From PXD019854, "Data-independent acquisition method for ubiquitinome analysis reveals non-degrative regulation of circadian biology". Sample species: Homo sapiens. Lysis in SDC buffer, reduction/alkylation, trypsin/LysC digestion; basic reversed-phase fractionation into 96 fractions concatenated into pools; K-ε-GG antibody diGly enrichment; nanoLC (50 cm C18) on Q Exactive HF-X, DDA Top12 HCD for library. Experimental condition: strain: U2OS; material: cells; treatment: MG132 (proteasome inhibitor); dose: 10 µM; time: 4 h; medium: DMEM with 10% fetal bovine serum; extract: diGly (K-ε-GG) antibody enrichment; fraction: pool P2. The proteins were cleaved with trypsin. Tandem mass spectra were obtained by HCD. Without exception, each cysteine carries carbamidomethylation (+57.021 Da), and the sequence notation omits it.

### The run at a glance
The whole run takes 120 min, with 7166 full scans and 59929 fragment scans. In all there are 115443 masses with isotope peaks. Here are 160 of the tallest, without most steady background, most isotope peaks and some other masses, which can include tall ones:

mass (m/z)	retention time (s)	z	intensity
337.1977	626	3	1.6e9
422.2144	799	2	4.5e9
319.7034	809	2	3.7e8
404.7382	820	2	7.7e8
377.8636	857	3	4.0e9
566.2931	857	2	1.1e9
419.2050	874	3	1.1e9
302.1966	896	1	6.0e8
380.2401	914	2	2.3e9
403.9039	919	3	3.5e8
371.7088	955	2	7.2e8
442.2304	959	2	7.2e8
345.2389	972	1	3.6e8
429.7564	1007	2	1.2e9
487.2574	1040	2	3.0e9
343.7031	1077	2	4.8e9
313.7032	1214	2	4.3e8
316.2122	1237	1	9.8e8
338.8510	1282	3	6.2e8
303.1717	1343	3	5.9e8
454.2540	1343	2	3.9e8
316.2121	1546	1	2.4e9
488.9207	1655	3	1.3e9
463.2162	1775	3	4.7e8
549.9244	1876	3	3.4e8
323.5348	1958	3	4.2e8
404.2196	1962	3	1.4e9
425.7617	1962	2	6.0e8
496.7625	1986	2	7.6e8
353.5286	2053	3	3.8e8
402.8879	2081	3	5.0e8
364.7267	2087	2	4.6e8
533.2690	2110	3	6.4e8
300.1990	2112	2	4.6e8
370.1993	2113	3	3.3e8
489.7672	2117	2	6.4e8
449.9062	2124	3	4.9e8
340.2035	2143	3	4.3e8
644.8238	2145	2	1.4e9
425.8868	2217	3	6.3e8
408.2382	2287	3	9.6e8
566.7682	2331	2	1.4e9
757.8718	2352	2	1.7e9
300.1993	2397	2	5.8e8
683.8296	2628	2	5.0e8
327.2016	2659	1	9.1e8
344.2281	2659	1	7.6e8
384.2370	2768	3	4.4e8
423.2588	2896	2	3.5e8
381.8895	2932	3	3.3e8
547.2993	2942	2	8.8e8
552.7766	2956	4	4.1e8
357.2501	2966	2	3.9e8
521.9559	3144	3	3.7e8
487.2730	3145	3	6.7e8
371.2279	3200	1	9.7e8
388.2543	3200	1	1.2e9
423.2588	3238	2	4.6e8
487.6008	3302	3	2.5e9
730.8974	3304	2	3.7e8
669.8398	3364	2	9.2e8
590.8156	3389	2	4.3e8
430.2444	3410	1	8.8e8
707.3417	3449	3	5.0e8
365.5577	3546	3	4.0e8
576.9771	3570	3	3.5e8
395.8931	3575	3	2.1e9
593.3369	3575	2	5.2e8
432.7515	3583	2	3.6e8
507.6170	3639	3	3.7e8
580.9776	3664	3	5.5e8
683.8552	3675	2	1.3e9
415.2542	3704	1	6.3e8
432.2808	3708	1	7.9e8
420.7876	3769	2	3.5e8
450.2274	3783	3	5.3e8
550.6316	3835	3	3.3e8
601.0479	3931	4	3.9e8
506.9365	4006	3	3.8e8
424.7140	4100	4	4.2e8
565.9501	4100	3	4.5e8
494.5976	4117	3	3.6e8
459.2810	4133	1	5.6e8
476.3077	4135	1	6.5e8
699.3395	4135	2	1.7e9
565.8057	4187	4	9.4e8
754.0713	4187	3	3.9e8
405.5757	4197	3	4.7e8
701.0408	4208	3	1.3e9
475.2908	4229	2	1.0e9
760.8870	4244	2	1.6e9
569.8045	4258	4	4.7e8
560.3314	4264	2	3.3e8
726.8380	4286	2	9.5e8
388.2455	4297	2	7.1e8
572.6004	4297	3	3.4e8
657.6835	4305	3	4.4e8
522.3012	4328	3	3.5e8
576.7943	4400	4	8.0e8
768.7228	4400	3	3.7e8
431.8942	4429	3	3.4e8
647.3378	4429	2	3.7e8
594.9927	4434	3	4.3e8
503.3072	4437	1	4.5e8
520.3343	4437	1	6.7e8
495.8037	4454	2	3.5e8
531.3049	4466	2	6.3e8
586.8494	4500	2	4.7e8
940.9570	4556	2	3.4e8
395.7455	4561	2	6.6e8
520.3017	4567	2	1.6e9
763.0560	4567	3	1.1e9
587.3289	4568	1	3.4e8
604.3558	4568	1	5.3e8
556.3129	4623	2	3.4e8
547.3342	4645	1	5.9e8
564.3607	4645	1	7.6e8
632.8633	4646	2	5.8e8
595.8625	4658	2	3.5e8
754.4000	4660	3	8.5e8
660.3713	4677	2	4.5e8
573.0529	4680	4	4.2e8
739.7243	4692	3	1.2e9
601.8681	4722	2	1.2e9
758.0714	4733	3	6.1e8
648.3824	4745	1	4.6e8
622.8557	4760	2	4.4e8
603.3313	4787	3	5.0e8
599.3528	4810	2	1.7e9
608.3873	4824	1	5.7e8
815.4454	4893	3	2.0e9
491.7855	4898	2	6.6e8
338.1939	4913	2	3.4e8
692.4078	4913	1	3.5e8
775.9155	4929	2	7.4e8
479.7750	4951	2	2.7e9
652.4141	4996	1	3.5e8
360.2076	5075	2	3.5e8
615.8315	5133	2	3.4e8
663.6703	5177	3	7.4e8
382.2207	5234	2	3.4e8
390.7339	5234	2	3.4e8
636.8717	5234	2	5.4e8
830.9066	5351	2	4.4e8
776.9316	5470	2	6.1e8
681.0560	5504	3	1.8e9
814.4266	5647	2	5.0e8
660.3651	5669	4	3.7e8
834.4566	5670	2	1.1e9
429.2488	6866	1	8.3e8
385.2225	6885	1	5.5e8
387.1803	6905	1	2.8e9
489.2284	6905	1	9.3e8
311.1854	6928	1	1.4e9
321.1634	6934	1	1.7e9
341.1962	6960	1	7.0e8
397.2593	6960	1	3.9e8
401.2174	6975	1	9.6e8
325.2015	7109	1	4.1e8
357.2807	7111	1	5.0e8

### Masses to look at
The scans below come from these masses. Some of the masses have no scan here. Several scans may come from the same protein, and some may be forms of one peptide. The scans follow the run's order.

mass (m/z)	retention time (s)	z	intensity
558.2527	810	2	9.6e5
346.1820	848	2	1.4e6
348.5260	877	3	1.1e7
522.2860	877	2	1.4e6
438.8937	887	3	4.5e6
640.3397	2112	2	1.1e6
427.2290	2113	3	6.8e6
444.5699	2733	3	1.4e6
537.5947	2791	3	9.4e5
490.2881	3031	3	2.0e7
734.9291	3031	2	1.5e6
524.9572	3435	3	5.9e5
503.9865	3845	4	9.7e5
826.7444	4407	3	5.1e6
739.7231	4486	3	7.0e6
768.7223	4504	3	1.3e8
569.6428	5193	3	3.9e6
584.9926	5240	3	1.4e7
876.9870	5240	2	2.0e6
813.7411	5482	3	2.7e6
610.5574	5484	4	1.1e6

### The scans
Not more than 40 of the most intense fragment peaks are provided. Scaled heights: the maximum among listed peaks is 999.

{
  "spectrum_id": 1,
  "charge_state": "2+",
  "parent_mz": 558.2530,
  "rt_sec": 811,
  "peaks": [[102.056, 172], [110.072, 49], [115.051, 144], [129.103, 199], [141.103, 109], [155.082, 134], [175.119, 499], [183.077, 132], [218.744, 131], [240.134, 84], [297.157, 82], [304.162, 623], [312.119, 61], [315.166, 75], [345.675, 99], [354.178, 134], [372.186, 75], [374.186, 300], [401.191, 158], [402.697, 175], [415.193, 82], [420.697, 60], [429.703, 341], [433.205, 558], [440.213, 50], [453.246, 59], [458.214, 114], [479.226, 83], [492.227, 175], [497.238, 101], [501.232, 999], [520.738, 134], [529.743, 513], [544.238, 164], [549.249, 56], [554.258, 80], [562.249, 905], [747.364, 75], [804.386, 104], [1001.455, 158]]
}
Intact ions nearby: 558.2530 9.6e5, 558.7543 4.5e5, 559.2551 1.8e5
Match: (-17.03)-QAEK(+114.04)EEER (99%)
Assignments:
int(EK(+114.04)E): 501.23
y4: 562.25
y2: 304.16
y3: 433.21
y1: 175.12
y5^2+: 402.70
imm. E: 102.06
y4-H2O: 544.24
a2: 155.08
int(EK(+114.04)-H2O): 354.18
b2: 183.08
y6-H2O^2+: 458.21
y5: 804.39
y3-H2O: 415.19
b4: 554.26
int(EK(+114.04)): 372.19
b3: 312.12
precursor-H2O^2+: 549.25

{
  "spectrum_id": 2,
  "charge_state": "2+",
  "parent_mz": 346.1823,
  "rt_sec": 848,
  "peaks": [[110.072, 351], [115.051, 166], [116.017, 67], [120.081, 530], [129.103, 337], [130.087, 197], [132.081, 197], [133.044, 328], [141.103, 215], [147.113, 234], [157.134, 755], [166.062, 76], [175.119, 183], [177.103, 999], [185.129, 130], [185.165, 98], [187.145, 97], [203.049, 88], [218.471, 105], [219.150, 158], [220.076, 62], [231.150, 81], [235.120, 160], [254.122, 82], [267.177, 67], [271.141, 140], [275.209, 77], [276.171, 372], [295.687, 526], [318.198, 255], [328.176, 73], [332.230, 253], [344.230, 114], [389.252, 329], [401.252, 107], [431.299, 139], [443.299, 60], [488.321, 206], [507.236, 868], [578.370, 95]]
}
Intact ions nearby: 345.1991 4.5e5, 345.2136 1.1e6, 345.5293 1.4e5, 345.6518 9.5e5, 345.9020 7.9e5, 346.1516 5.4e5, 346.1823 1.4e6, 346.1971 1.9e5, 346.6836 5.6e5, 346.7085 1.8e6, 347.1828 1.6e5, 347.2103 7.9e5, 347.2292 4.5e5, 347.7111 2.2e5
Match: unassigned

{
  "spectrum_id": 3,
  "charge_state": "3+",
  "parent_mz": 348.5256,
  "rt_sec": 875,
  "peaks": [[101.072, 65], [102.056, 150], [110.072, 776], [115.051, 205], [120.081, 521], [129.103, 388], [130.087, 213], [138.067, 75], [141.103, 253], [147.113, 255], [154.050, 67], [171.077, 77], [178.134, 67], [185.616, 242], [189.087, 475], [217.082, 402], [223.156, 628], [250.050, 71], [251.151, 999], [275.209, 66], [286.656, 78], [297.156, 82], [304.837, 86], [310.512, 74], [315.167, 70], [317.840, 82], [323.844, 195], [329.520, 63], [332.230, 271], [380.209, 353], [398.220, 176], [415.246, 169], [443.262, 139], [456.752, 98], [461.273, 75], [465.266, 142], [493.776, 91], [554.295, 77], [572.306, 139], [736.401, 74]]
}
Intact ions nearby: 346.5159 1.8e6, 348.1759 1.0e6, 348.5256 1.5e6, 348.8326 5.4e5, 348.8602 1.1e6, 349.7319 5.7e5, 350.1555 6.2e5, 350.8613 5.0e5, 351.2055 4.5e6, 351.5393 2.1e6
Match: HLFQEK(+114.04)K (75%)
Assignments:
b2: 251.15
imm. H: 110.07
a2: 223.16
imm. F: 120.08
y1-H2O: 129.10
b3-H2O: 380.21
y1: 147.11
y1-NH3: 130.09
b3: 398.22
imm. E: 102.06
y4-NH3^2+: 315.17
imm. Q: 101.07

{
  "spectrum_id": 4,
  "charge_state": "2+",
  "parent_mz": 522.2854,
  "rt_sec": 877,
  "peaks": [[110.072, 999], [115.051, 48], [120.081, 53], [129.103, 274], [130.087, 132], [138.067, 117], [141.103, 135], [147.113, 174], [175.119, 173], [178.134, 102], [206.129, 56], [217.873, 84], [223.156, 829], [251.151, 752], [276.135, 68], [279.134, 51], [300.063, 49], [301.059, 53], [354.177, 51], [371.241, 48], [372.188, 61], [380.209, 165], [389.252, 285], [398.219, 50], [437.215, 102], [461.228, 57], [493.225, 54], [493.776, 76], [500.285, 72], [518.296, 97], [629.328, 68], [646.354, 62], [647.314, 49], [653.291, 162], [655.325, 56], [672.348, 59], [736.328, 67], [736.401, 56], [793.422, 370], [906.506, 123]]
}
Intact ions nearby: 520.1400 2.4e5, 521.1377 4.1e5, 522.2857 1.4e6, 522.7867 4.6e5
Match: HLFQEK(+114.04)K (99%)
Assignments:
imm. H: 110.07
a2: 223.16
b2: 251.15
y5: 793.42
y2: 389.25
y1-H2O: 129.10
y1: 147.11
b3-H2O: 380.21
y1-NH3: 130.09
y6: 906.51
y3: 518.30
y3-H2O: 500.29
int(FQ): 276.14
y4-NH3: 629.33
y4: 646.35
int(EK(+114.04)): 372.19
b5: 655.33
imm. F: 120.08
int(EK(+114.04)-H2O): 354.18
b3: 398.22
int(FQEK(+114.04)): 647.31
y2-H2O: 371.24

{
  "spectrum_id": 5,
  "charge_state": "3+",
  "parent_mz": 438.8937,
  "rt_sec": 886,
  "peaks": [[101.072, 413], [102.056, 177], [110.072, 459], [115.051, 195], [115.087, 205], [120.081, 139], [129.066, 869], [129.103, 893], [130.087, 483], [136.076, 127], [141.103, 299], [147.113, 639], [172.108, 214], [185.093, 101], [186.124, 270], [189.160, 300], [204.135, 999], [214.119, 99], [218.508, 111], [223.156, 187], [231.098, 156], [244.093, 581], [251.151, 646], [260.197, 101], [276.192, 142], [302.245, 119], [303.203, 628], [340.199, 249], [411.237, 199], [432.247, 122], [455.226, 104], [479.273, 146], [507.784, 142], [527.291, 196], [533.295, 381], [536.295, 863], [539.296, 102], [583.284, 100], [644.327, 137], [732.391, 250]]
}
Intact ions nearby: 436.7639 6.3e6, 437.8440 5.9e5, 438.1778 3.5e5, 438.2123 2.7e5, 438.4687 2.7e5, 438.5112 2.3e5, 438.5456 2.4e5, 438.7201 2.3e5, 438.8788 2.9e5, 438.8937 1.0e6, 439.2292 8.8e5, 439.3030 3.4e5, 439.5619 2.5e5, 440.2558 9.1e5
Match: AGDPK(+114.04)AQTEVGK (99%)
Assignments:
y2: 204.14
y1-H2O: 129.10
b2: 129.07
y9^2+: 536.30
y1: 147.11
y3: 303.20
b3: 244.09
y1-NH3: 130.09
a2: 101.07
y5: 533.30
y2-H2O: 186.12
y7: 732.39
int(PK(+114.04)): 340.20
int(PK(+114.04)A): 411.24
y9-H2O^2+: 527.29
imm. E: 102.06
int(TE): 231.10
y6-NH3: 644.33
y4: 432.25
int(DPK(+114.04)): 455.23
int(PK(+114.04)AQ): 539.30
b5: 583.28

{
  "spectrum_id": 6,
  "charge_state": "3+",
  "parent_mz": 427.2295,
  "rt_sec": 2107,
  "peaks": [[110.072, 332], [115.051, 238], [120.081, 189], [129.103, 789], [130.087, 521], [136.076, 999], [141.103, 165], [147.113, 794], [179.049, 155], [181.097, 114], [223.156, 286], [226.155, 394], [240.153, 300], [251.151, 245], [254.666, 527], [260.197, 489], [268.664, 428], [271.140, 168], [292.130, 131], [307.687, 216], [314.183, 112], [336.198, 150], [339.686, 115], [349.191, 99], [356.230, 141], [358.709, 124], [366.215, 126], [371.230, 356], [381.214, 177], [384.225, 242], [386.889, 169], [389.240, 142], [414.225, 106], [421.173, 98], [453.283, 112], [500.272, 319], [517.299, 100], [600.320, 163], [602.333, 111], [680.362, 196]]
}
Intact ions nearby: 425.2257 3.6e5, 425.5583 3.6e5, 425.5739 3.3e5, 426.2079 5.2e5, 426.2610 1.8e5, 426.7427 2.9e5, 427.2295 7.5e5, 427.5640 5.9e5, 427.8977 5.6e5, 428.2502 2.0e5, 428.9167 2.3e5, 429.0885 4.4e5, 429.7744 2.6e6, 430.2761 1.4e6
Match: PK(+114.04)LM(+15.99)YQELK (99%)
Assignments:
imm. Y: 136.08
y1: 147.11
y1-H2O: 129.10
y1-NH3: 130.09
y2: 260.20
y3-H2O: 371.23
y4-NH3: 500.27
y5: 680.36
b4: 600.32
y3: 389.24
b3: 453.28
y4: 517.30
int(YQE): 421.17

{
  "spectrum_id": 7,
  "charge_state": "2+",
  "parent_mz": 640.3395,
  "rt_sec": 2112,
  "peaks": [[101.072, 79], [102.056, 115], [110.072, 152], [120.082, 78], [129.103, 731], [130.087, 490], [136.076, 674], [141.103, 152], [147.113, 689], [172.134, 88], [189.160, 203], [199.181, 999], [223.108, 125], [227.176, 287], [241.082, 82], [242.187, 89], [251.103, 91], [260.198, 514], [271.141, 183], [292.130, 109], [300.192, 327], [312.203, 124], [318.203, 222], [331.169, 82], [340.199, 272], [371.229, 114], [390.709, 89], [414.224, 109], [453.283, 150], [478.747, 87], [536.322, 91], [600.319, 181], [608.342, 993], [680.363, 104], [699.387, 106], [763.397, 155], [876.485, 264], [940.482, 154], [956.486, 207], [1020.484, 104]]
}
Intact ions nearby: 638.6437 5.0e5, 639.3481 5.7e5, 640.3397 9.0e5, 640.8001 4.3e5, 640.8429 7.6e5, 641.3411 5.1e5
Same neutral mass as scan 6, in a different charge state and at about the same time. Recurring here: that scan's b3, b4, y1, y2 and y5.
Match: PK(+114.04)LM(+15.99)YQELK (99%)
Assignments:
precursor-CH4SO^2+: 608.34
y1-H2O: 129.10
y1: 147.11
imm. Y: 136.08
y2: 260.20
y1-NH3: 130.09
b2: 340.20
y7-CH4SO: 876.49
b7-CH4SO: 956.49
b4: 600.32
y6-CH4SO: 763.40
y7: 940.48
b3: 453.28
a2: 312.20
imm. E: 102.06
y3-H2O: 371.23
b5-CH4SO: 699.39
b7: 1020.48
y5: 680.36
b4-CH4SO: 536.32
y2-H2O: 242.19
imm. Q: 101.07

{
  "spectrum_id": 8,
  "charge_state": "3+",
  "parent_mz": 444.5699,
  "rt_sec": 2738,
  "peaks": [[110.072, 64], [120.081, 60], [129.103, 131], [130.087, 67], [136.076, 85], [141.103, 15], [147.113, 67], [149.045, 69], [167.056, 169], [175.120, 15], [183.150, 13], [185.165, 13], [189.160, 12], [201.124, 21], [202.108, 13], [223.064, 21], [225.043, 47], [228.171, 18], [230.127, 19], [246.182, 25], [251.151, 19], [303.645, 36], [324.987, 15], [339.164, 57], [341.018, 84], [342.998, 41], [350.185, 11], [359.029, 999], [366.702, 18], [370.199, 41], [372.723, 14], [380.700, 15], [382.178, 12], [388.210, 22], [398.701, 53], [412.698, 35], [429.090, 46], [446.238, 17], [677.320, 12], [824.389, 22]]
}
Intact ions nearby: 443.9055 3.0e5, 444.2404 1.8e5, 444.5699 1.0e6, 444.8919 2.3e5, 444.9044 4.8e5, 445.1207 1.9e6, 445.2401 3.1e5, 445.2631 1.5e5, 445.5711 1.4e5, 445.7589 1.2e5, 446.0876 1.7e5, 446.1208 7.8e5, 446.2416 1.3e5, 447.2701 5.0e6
Match: HLHAM(+15.99)AFYVVK (99%)
Assignments:
y1-H2O: 129.10
imm. Y: 136.08
y1-NH3: 130.09
y1: 147.11
imm. H: 110.07
imm. F: 120.08
b6^2+: 339.16
b3-H2O: 370.20
b5^2+: 303.65
b7^2+: 412.70
y2: 246.18
b3: 388.21
b7: 824.39
b2: 251.15
b4^2+: 230.13
y2-H2O: 228.17
b6: 677.32
int(AFY): 382.18

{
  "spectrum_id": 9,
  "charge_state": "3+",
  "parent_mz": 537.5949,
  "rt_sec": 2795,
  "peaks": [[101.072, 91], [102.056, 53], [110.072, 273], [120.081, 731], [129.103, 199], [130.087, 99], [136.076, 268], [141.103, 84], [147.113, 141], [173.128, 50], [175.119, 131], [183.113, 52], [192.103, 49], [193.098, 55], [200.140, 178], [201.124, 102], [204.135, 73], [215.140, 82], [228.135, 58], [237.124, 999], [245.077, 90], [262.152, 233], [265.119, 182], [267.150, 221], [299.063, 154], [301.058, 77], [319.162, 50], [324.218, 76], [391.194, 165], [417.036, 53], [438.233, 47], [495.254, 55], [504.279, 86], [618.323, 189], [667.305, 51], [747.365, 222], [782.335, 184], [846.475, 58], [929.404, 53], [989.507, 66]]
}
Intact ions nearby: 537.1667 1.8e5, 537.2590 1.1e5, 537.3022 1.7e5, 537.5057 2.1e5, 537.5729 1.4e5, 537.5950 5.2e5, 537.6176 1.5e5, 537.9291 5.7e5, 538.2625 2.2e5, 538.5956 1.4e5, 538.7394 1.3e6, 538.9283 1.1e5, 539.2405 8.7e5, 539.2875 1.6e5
Match: TYEDIK(+114.04)ENLESR (99%)
Assignments:
a2: 237.12
imm. Y: 136.08
y2: 262.15
y6: 747.37
y5: 618.32
b2: 265.12
int(NL-CO): 200.14
y3: 391.19
y1: 175.12
int(ED): 245.08
y4: 504.28
y7: 989.51
int(NL): 228.14
y7^2+: 495.25
imm. E: 102.06

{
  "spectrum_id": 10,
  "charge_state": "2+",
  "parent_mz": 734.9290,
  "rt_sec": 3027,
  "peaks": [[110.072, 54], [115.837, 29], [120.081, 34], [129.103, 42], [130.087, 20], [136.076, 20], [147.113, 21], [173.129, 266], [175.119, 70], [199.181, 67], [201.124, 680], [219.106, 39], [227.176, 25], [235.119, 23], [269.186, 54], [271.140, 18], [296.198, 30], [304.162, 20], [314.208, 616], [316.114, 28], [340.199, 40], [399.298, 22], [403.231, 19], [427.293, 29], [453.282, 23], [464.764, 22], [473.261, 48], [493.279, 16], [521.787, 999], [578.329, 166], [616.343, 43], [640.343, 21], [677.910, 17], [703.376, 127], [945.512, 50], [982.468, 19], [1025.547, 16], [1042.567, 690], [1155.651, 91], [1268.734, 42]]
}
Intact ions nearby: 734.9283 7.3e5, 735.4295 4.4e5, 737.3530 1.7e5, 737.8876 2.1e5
Match: TVLLPK(+114.04)SGGVVER (99%)
Assignments:
y9^2+: 521.79
y9: 1042.57
b2: 201.12
b3: 314.21
a2: 173.13
y10^2+: 578.33
y7: 703.38
y10: 1155.65
y1: 175.12
int(LL-CO): 199.18
y8: 945.51
y8^2+: 473.26
y6: 616.34
y11: 1268.73
int(PK(+114.04)): 340.20
b3-H2O: 296.20
b4: 427.29
int(LL): 227.18
int(LPK(+114.04)): 453.28
a4: 399.30
int(PK(+114.04)SGGV): 640.34
y2: 304.16
y3: 403.23
y9-NH3: 1025.55

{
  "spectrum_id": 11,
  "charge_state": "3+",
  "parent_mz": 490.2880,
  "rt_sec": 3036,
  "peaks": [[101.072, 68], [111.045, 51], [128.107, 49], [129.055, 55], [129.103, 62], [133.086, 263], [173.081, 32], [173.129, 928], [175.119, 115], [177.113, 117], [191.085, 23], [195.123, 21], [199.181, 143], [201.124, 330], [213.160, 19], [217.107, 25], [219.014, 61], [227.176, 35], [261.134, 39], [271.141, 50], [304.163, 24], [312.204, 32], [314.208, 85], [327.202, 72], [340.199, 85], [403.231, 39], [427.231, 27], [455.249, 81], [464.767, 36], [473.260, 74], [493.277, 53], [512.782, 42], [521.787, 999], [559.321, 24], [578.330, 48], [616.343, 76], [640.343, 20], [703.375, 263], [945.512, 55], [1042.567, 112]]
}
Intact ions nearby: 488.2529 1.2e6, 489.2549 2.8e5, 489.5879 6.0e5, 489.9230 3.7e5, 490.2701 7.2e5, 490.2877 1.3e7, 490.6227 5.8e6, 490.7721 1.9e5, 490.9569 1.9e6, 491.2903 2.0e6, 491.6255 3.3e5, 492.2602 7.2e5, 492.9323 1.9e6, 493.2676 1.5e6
Same neutral mass as scan 10, in a different charge state and at about the same time. Recurring here: that scan's y3, y6, y7, y8, y8^2+, y9, y9^2+ and y10^2+.
Match: TVLLPK(+114.04)SGGVVER (99%)
Assignments:
y9^2+: 521.79
a2: 173.13
b2: 201.12
y7: 703.38
int(LL-CO): 199.18
y1: 175.12
y9: 1042.57
b3: 314.21
int(PK(+114.04)): 340.20
y6: 616.34
y8^2+: 473.26
y8: 945.51
y10^2+: 578.33
y9-H2O^2+: 512.78
y3: 403.23
int(LL): 227.18
int(PK(+114.04)-CO): 312.20
int(PK(+114.04)S): 427.23
y2: 304.16
y5: 559.32
int(PK(+114.04)SGGV): 640.34
int(VL): 213.16

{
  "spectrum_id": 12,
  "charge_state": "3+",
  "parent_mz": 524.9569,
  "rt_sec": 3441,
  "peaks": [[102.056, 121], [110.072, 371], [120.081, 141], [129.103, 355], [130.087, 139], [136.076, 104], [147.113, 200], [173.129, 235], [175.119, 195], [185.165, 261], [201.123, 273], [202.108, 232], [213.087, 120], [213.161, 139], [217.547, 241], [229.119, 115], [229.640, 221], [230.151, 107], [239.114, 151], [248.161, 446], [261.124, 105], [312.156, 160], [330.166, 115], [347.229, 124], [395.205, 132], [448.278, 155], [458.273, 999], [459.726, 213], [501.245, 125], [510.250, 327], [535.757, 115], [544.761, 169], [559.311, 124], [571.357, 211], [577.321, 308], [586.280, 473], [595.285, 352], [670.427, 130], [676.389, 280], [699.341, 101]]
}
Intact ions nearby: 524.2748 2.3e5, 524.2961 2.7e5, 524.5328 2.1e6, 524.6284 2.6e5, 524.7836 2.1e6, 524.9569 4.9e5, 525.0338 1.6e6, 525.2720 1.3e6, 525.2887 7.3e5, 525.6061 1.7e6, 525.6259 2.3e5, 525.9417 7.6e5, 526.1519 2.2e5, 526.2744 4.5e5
Match: none found

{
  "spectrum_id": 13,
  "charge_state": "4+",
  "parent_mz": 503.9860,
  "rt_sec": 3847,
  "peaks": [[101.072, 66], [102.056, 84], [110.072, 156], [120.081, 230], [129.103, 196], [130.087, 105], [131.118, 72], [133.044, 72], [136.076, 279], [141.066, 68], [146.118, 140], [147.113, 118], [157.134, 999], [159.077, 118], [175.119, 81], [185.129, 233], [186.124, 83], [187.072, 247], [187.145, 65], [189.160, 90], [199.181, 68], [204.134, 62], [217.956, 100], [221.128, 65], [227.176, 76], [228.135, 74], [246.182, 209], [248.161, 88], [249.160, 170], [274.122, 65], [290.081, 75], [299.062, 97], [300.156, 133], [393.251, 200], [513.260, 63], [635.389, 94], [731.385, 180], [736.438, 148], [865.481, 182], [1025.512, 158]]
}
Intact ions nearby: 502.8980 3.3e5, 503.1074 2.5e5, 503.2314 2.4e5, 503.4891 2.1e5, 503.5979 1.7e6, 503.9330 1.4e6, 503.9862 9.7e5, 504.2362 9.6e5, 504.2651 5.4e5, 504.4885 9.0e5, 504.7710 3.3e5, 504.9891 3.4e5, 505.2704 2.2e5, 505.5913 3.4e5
Match: none found

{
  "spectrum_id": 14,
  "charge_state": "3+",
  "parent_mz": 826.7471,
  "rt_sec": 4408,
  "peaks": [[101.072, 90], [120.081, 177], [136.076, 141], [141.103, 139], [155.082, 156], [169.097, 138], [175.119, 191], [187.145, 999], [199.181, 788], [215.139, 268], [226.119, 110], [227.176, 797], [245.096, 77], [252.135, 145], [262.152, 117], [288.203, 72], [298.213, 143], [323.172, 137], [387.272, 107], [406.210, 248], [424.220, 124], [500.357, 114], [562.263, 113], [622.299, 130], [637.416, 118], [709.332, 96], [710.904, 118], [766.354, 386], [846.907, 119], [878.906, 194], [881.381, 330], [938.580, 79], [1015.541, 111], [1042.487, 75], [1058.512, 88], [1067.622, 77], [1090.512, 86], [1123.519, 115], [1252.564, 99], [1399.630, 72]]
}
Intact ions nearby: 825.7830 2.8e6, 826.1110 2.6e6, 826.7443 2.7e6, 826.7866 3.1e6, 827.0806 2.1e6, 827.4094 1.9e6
Match: LIAPGPATPM(+15.99)LFEK(+114.04)DGSSCISR selected as M+1 (98%)
Assignments:
b2: 227.18
a2: 199.18
y7: 766.35
y8: 881.38
y14^2+: 878.91
y1: 175.12
imm. F: 120.08
int(PG): 155.08
int(PGP): 252.14
b3: 298.21
int(AP-CO): 141.10
int(AP): 169.10
int(APGP): 323.17
y5: 622.30
int(PGPAT): 424.22
y14-CH4SO^2+: 846.91
y2: 262.15
y9: 1123.52
y9^2+: 562.26
int(APG): 226.12
y10: 1252.56
y6: 709.33
y19-CH4SO^2+: 1058.51
y19^2+: 1090.51
int(PM(+15.99)): 245.10
y11: 1399.63

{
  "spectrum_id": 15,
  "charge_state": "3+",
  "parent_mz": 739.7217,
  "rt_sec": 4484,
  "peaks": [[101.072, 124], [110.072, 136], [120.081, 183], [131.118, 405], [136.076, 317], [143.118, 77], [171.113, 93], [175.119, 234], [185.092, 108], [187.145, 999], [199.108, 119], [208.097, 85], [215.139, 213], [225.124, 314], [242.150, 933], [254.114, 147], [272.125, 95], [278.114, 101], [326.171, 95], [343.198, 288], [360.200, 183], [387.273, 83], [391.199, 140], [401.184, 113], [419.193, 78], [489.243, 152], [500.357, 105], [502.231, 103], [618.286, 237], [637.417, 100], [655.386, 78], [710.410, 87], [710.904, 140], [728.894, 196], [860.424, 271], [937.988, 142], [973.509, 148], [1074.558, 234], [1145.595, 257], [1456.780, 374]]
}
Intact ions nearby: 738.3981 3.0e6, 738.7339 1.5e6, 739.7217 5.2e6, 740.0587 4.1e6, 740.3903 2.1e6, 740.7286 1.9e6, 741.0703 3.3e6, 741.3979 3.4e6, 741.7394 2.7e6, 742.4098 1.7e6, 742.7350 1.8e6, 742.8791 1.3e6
Match: LQTPSSFPTLATLK(+114.04)EEGQR (99%)
Assignments:
int(TL-CO): 187.15
b2: 242.15
y12: 1456.78
b2-NH3: 225.12
b3: 343.20
y6: 860.42
y9: 1145.60
y5: 618.29
y8: 1074.56
y1: 175.12
int(TL): 215.14
y12^2+: 728.89
imm. F: 120.08
y3: 360.20
y4: 489.24
y7: 973.51
int(PSS-H2O): 254.11
y16^2+: 937.99
imm. Q: 101.07
int(TP): 199.11
int(PS): 185.09
b3-NH3: 326.17
int(PSS): 272.13
int(TP-CO): 171.11
int(PSSF): 419.19

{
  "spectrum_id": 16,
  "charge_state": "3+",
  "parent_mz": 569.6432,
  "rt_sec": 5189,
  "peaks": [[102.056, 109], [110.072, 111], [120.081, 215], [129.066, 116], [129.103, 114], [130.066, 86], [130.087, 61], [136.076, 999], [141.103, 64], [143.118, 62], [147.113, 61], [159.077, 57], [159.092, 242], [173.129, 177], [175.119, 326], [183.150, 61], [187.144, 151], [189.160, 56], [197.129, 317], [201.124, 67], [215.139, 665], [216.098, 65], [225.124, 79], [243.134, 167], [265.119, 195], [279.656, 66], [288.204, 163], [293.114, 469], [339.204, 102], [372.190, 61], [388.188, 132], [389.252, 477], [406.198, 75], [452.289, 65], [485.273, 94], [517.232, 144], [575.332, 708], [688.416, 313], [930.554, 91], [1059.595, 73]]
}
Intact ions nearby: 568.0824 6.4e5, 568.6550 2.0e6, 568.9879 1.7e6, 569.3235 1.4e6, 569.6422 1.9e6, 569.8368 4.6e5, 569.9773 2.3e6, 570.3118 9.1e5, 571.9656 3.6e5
Match: EIYELEK(+114.04)LWTLR (99%)
Assignments:
imm. Y: 136.08
y4: 575.33
a2: 215.14
y3: 389.25
int(YE): 293.11
y1: 175.12
y5: 688.42
imm. W: 159.09
int(YE-CO): 265.12
b2: 243.13
y2: 288.20
b4-H2O: 517.23
b3-H2O: 388.19
a1: 102.06
int(LEK(+114.04)): 485.27
y6: 930.55
b2-H2O: 225.12
b3: 406.20
y7: 1059.60
y4-NH3^2+: 279.66
int(EK(+114.04)): 372.19

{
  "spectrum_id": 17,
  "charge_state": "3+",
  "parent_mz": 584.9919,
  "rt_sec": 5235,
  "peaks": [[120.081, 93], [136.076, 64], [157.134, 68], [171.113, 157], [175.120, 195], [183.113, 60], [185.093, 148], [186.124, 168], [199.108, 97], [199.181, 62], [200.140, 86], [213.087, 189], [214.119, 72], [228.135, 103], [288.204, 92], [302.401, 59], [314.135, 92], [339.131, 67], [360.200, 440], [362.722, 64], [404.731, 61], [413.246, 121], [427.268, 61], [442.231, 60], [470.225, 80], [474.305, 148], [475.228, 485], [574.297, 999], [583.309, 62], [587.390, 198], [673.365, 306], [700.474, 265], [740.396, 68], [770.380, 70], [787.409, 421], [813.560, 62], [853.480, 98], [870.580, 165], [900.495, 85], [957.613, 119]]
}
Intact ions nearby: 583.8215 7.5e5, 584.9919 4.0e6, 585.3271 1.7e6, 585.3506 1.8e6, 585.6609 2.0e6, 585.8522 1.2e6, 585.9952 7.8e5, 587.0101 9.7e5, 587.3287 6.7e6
Match: TPDLK(+114.04)ALLNVVDNAR (99%)
Assignments:
y5: 574.30
y4: 475.23
y3: 360.20
y7: 787.41
y6: 673.37
y1: 175.12
int(NV-CO): 186.12
a2: 171.11
int(LN): 228.14
b7: 853.48
b2: 199.11
b3: 314.14
int(LN-CO): 200.14
y8: 900.50
int(NV): 214.12
y7-NH3: 770.38
b6: 740.40
int(LK(+114.04)A): 427.27
Likely co-fragmented peptide: DPSGLLISVIR/2 at m/z 585.35, with b2 213.09, y2 288.20, b5 470.23, y4 474.31, b6 583.31, y5 587.39, y6 700.47, y7 813.56, y8 870.58, y9 957.61

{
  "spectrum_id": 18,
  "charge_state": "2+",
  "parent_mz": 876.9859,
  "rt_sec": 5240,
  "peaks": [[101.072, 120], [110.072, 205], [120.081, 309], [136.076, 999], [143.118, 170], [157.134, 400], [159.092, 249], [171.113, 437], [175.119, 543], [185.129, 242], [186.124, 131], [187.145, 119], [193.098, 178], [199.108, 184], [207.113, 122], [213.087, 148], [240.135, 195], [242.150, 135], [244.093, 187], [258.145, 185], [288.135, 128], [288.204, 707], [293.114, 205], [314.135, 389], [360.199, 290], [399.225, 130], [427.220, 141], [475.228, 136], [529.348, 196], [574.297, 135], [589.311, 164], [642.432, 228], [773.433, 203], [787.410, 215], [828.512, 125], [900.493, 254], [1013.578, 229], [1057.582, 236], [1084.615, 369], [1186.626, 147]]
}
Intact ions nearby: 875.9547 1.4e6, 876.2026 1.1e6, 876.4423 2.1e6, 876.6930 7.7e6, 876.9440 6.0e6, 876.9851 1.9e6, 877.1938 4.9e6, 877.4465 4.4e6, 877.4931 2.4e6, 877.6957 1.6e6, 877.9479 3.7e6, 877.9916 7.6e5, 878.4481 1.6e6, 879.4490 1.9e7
Same neutral mass as scan 17, in a different charge state and at about the same time. The peaks in common include scan 17's b2, b3, y1, y3, y4, y5, y7 and y8.
Match: TPDLK(+114.04)ALLNVVDNAR (99%)
Assignments:
y1: 175.12
a2: 171.11
b3: 314.14
y10: 1084.62
y3: 360.20
y8: 900.49
y9: 1013.58
y7: 787.41
b2: 199.11
b4: 427.22
y4: 475.23
y5: 574.30
a4: 399.23

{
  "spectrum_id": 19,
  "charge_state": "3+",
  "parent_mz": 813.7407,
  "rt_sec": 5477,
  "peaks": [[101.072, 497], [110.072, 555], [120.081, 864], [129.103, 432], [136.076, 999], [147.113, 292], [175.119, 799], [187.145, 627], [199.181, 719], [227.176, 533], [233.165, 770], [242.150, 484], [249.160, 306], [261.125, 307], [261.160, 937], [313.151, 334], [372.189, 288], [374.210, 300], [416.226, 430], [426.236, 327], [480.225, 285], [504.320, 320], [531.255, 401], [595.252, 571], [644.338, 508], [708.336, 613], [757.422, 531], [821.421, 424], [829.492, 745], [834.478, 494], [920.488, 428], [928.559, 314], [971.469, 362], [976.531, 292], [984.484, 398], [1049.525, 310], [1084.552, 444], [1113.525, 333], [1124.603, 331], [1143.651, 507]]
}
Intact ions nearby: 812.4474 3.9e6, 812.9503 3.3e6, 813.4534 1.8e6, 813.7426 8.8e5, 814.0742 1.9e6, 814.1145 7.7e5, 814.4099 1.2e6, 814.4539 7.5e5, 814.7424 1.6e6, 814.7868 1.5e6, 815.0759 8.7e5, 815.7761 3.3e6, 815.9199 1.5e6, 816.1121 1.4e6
Match: YPLHAIM(+15.99)EIK(+114.04)EYLIDM(+15.99)ASR (99%)
Assignments:
imm. Y: 136.08
y1: 175.12
y6: 708.34
y5: 595.25
imm. H: 110.07
y7-CH4SO: 757.42
y6-CH4SO: 644.34
b9: 1084.55
y4-CH4SO: 416.23
y8-CH4SO: 920.49
y7: 821.42
y5-CH4SO: 531.26
y8: 984.48
b8: 971.47
y9: 1113.53
y9-CH4SO: 1049.53
b2: 261.13
b3: 374.21
y4: 480.23

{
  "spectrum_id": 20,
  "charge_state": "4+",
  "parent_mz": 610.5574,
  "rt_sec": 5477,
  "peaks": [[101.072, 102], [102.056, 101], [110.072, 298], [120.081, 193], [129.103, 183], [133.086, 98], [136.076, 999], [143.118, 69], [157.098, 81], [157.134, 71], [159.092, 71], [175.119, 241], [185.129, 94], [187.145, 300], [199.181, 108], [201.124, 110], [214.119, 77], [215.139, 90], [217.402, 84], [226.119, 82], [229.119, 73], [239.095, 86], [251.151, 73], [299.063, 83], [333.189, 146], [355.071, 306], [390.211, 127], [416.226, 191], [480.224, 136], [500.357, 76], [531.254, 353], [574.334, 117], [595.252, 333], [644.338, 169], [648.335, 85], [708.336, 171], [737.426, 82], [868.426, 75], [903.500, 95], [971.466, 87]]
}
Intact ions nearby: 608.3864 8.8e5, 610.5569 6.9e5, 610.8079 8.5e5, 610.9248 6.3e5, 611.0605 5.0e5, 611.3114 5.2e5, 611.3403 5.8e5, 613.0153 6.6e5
Same neutral mass as scan 19, at another charge and at about the same time. The peaks in common include scan 19's b8, y1, y4, y5 and y6.
Match: YPLHAIM(+15.99)EIK(+114.04)EYLIDM(+15.99)ASR (90%)
Assignments:
imm. Y: 136.08
y5-CH4SO: 531.25
y5: 595.25
imm. H: 110.07
y1: 175.12
y4-CH4SO: 416.23
y6: 708.34
y6-CH4SO: 644.34
y3: 333.19
y4: 480.22
imm. E: 102.06
b8: 971.47
int(IK(+114.04)EY): 648.34

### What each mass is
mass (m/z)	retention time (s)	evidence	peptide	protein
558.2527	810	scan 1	(-17.03)-QAEK(+114.04)EEER	CLP1
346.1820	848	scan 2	no label	-
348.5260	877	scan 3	HLFQEK(+114.04)K (uncertain)	MPST, if the peptide is right
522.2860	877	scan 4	HLFQEK(+114.04)K	MPST
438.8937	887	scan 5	AGDPK(+114.04)AQTEVGK	WFS1
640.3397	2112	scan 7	PK(+114.04)LM(+15.99)YQELK	PLD3
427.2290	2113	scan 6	PK(+114.04)LM(+15.99)YQELK	PLD3
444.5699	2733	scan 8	HLHAM(+15.99)AFYVVK	MALSU1
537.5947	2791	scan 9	TYEDIK(+114.04)ENLESR	MPST
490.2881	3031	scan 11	TVLLPK(+114.04)SGGVVER	CLP1
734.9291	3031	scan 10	TVLLPK(+114.04)SGGVVER	CLP1
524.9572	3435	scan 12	no label	-
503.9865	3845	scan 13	no label	-
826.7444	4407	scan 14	LIAPGPATPM(+15.99)LFEK(+114.04)DGSSCISR selected as M+1	CTC1
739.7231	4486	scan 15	LQTPSSFPTLATLK(+114.04)EEGQR	CTC1
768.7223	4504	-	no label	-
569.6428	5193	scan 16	EIYELEK(+114.04)LWTLR	MALSU1
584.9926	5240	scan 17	TPDLK(+114.04)ALLNVVDNAR	PLD3
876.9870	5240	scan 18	TPDLK(+114.04)ALLNVVDNAR	PLD3
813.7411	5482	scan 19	YPLHAIM(+15.99)EIK(+114.04)EYLIDM(+15.99)ASR	WFS1
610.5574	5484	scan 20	YPLHAIM(+15.99)EIK(+114.04)EYLIDM(+15.99)ASR	WFS1

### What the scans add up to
- Scans 1, 10 and 11: 2 peptides of Polyribonucleotide 5'-hydroxyl-kinase Clp1 (CLP1, Q92989). These scans cover residues 106-113 and 276-288 of its 425 residues.
- Scans 4 and 9: 2 peptides of 3-mercaptopyruvate sulfurtransferase (MPST, P25325). These scans cover residues 165-176 and 231-237 of its 297 residues. Scan 3 may belong here too.
- Scans 5, 19 and 20: 2 peptides of Wolframin (WFS1, O76024). These scans cover residues 97-108 and 291-309 of its 890 residues.
- Scans 6, 7, 17 and 18: 2 peptides of 5'-3' exonuclease PLD3 (PLD3, Q8IV08). These scans cover residues 3-11 and 305-319 of its 490 residues.
- Scans 8 and 16: 2 peptides of Mitochondrial assembly of ribosomal large subunit protein 1 (MALSU1, Q96EH3). These scans cover residues 134-144 and 186-197 of its 234 residues.
- Scans 14 and 15: 2 peptides of CST complex subunit CTC1 (CTC1, Q2NKJ3). These scans cover residues 543-561 and 819-840 of its 1217 residues.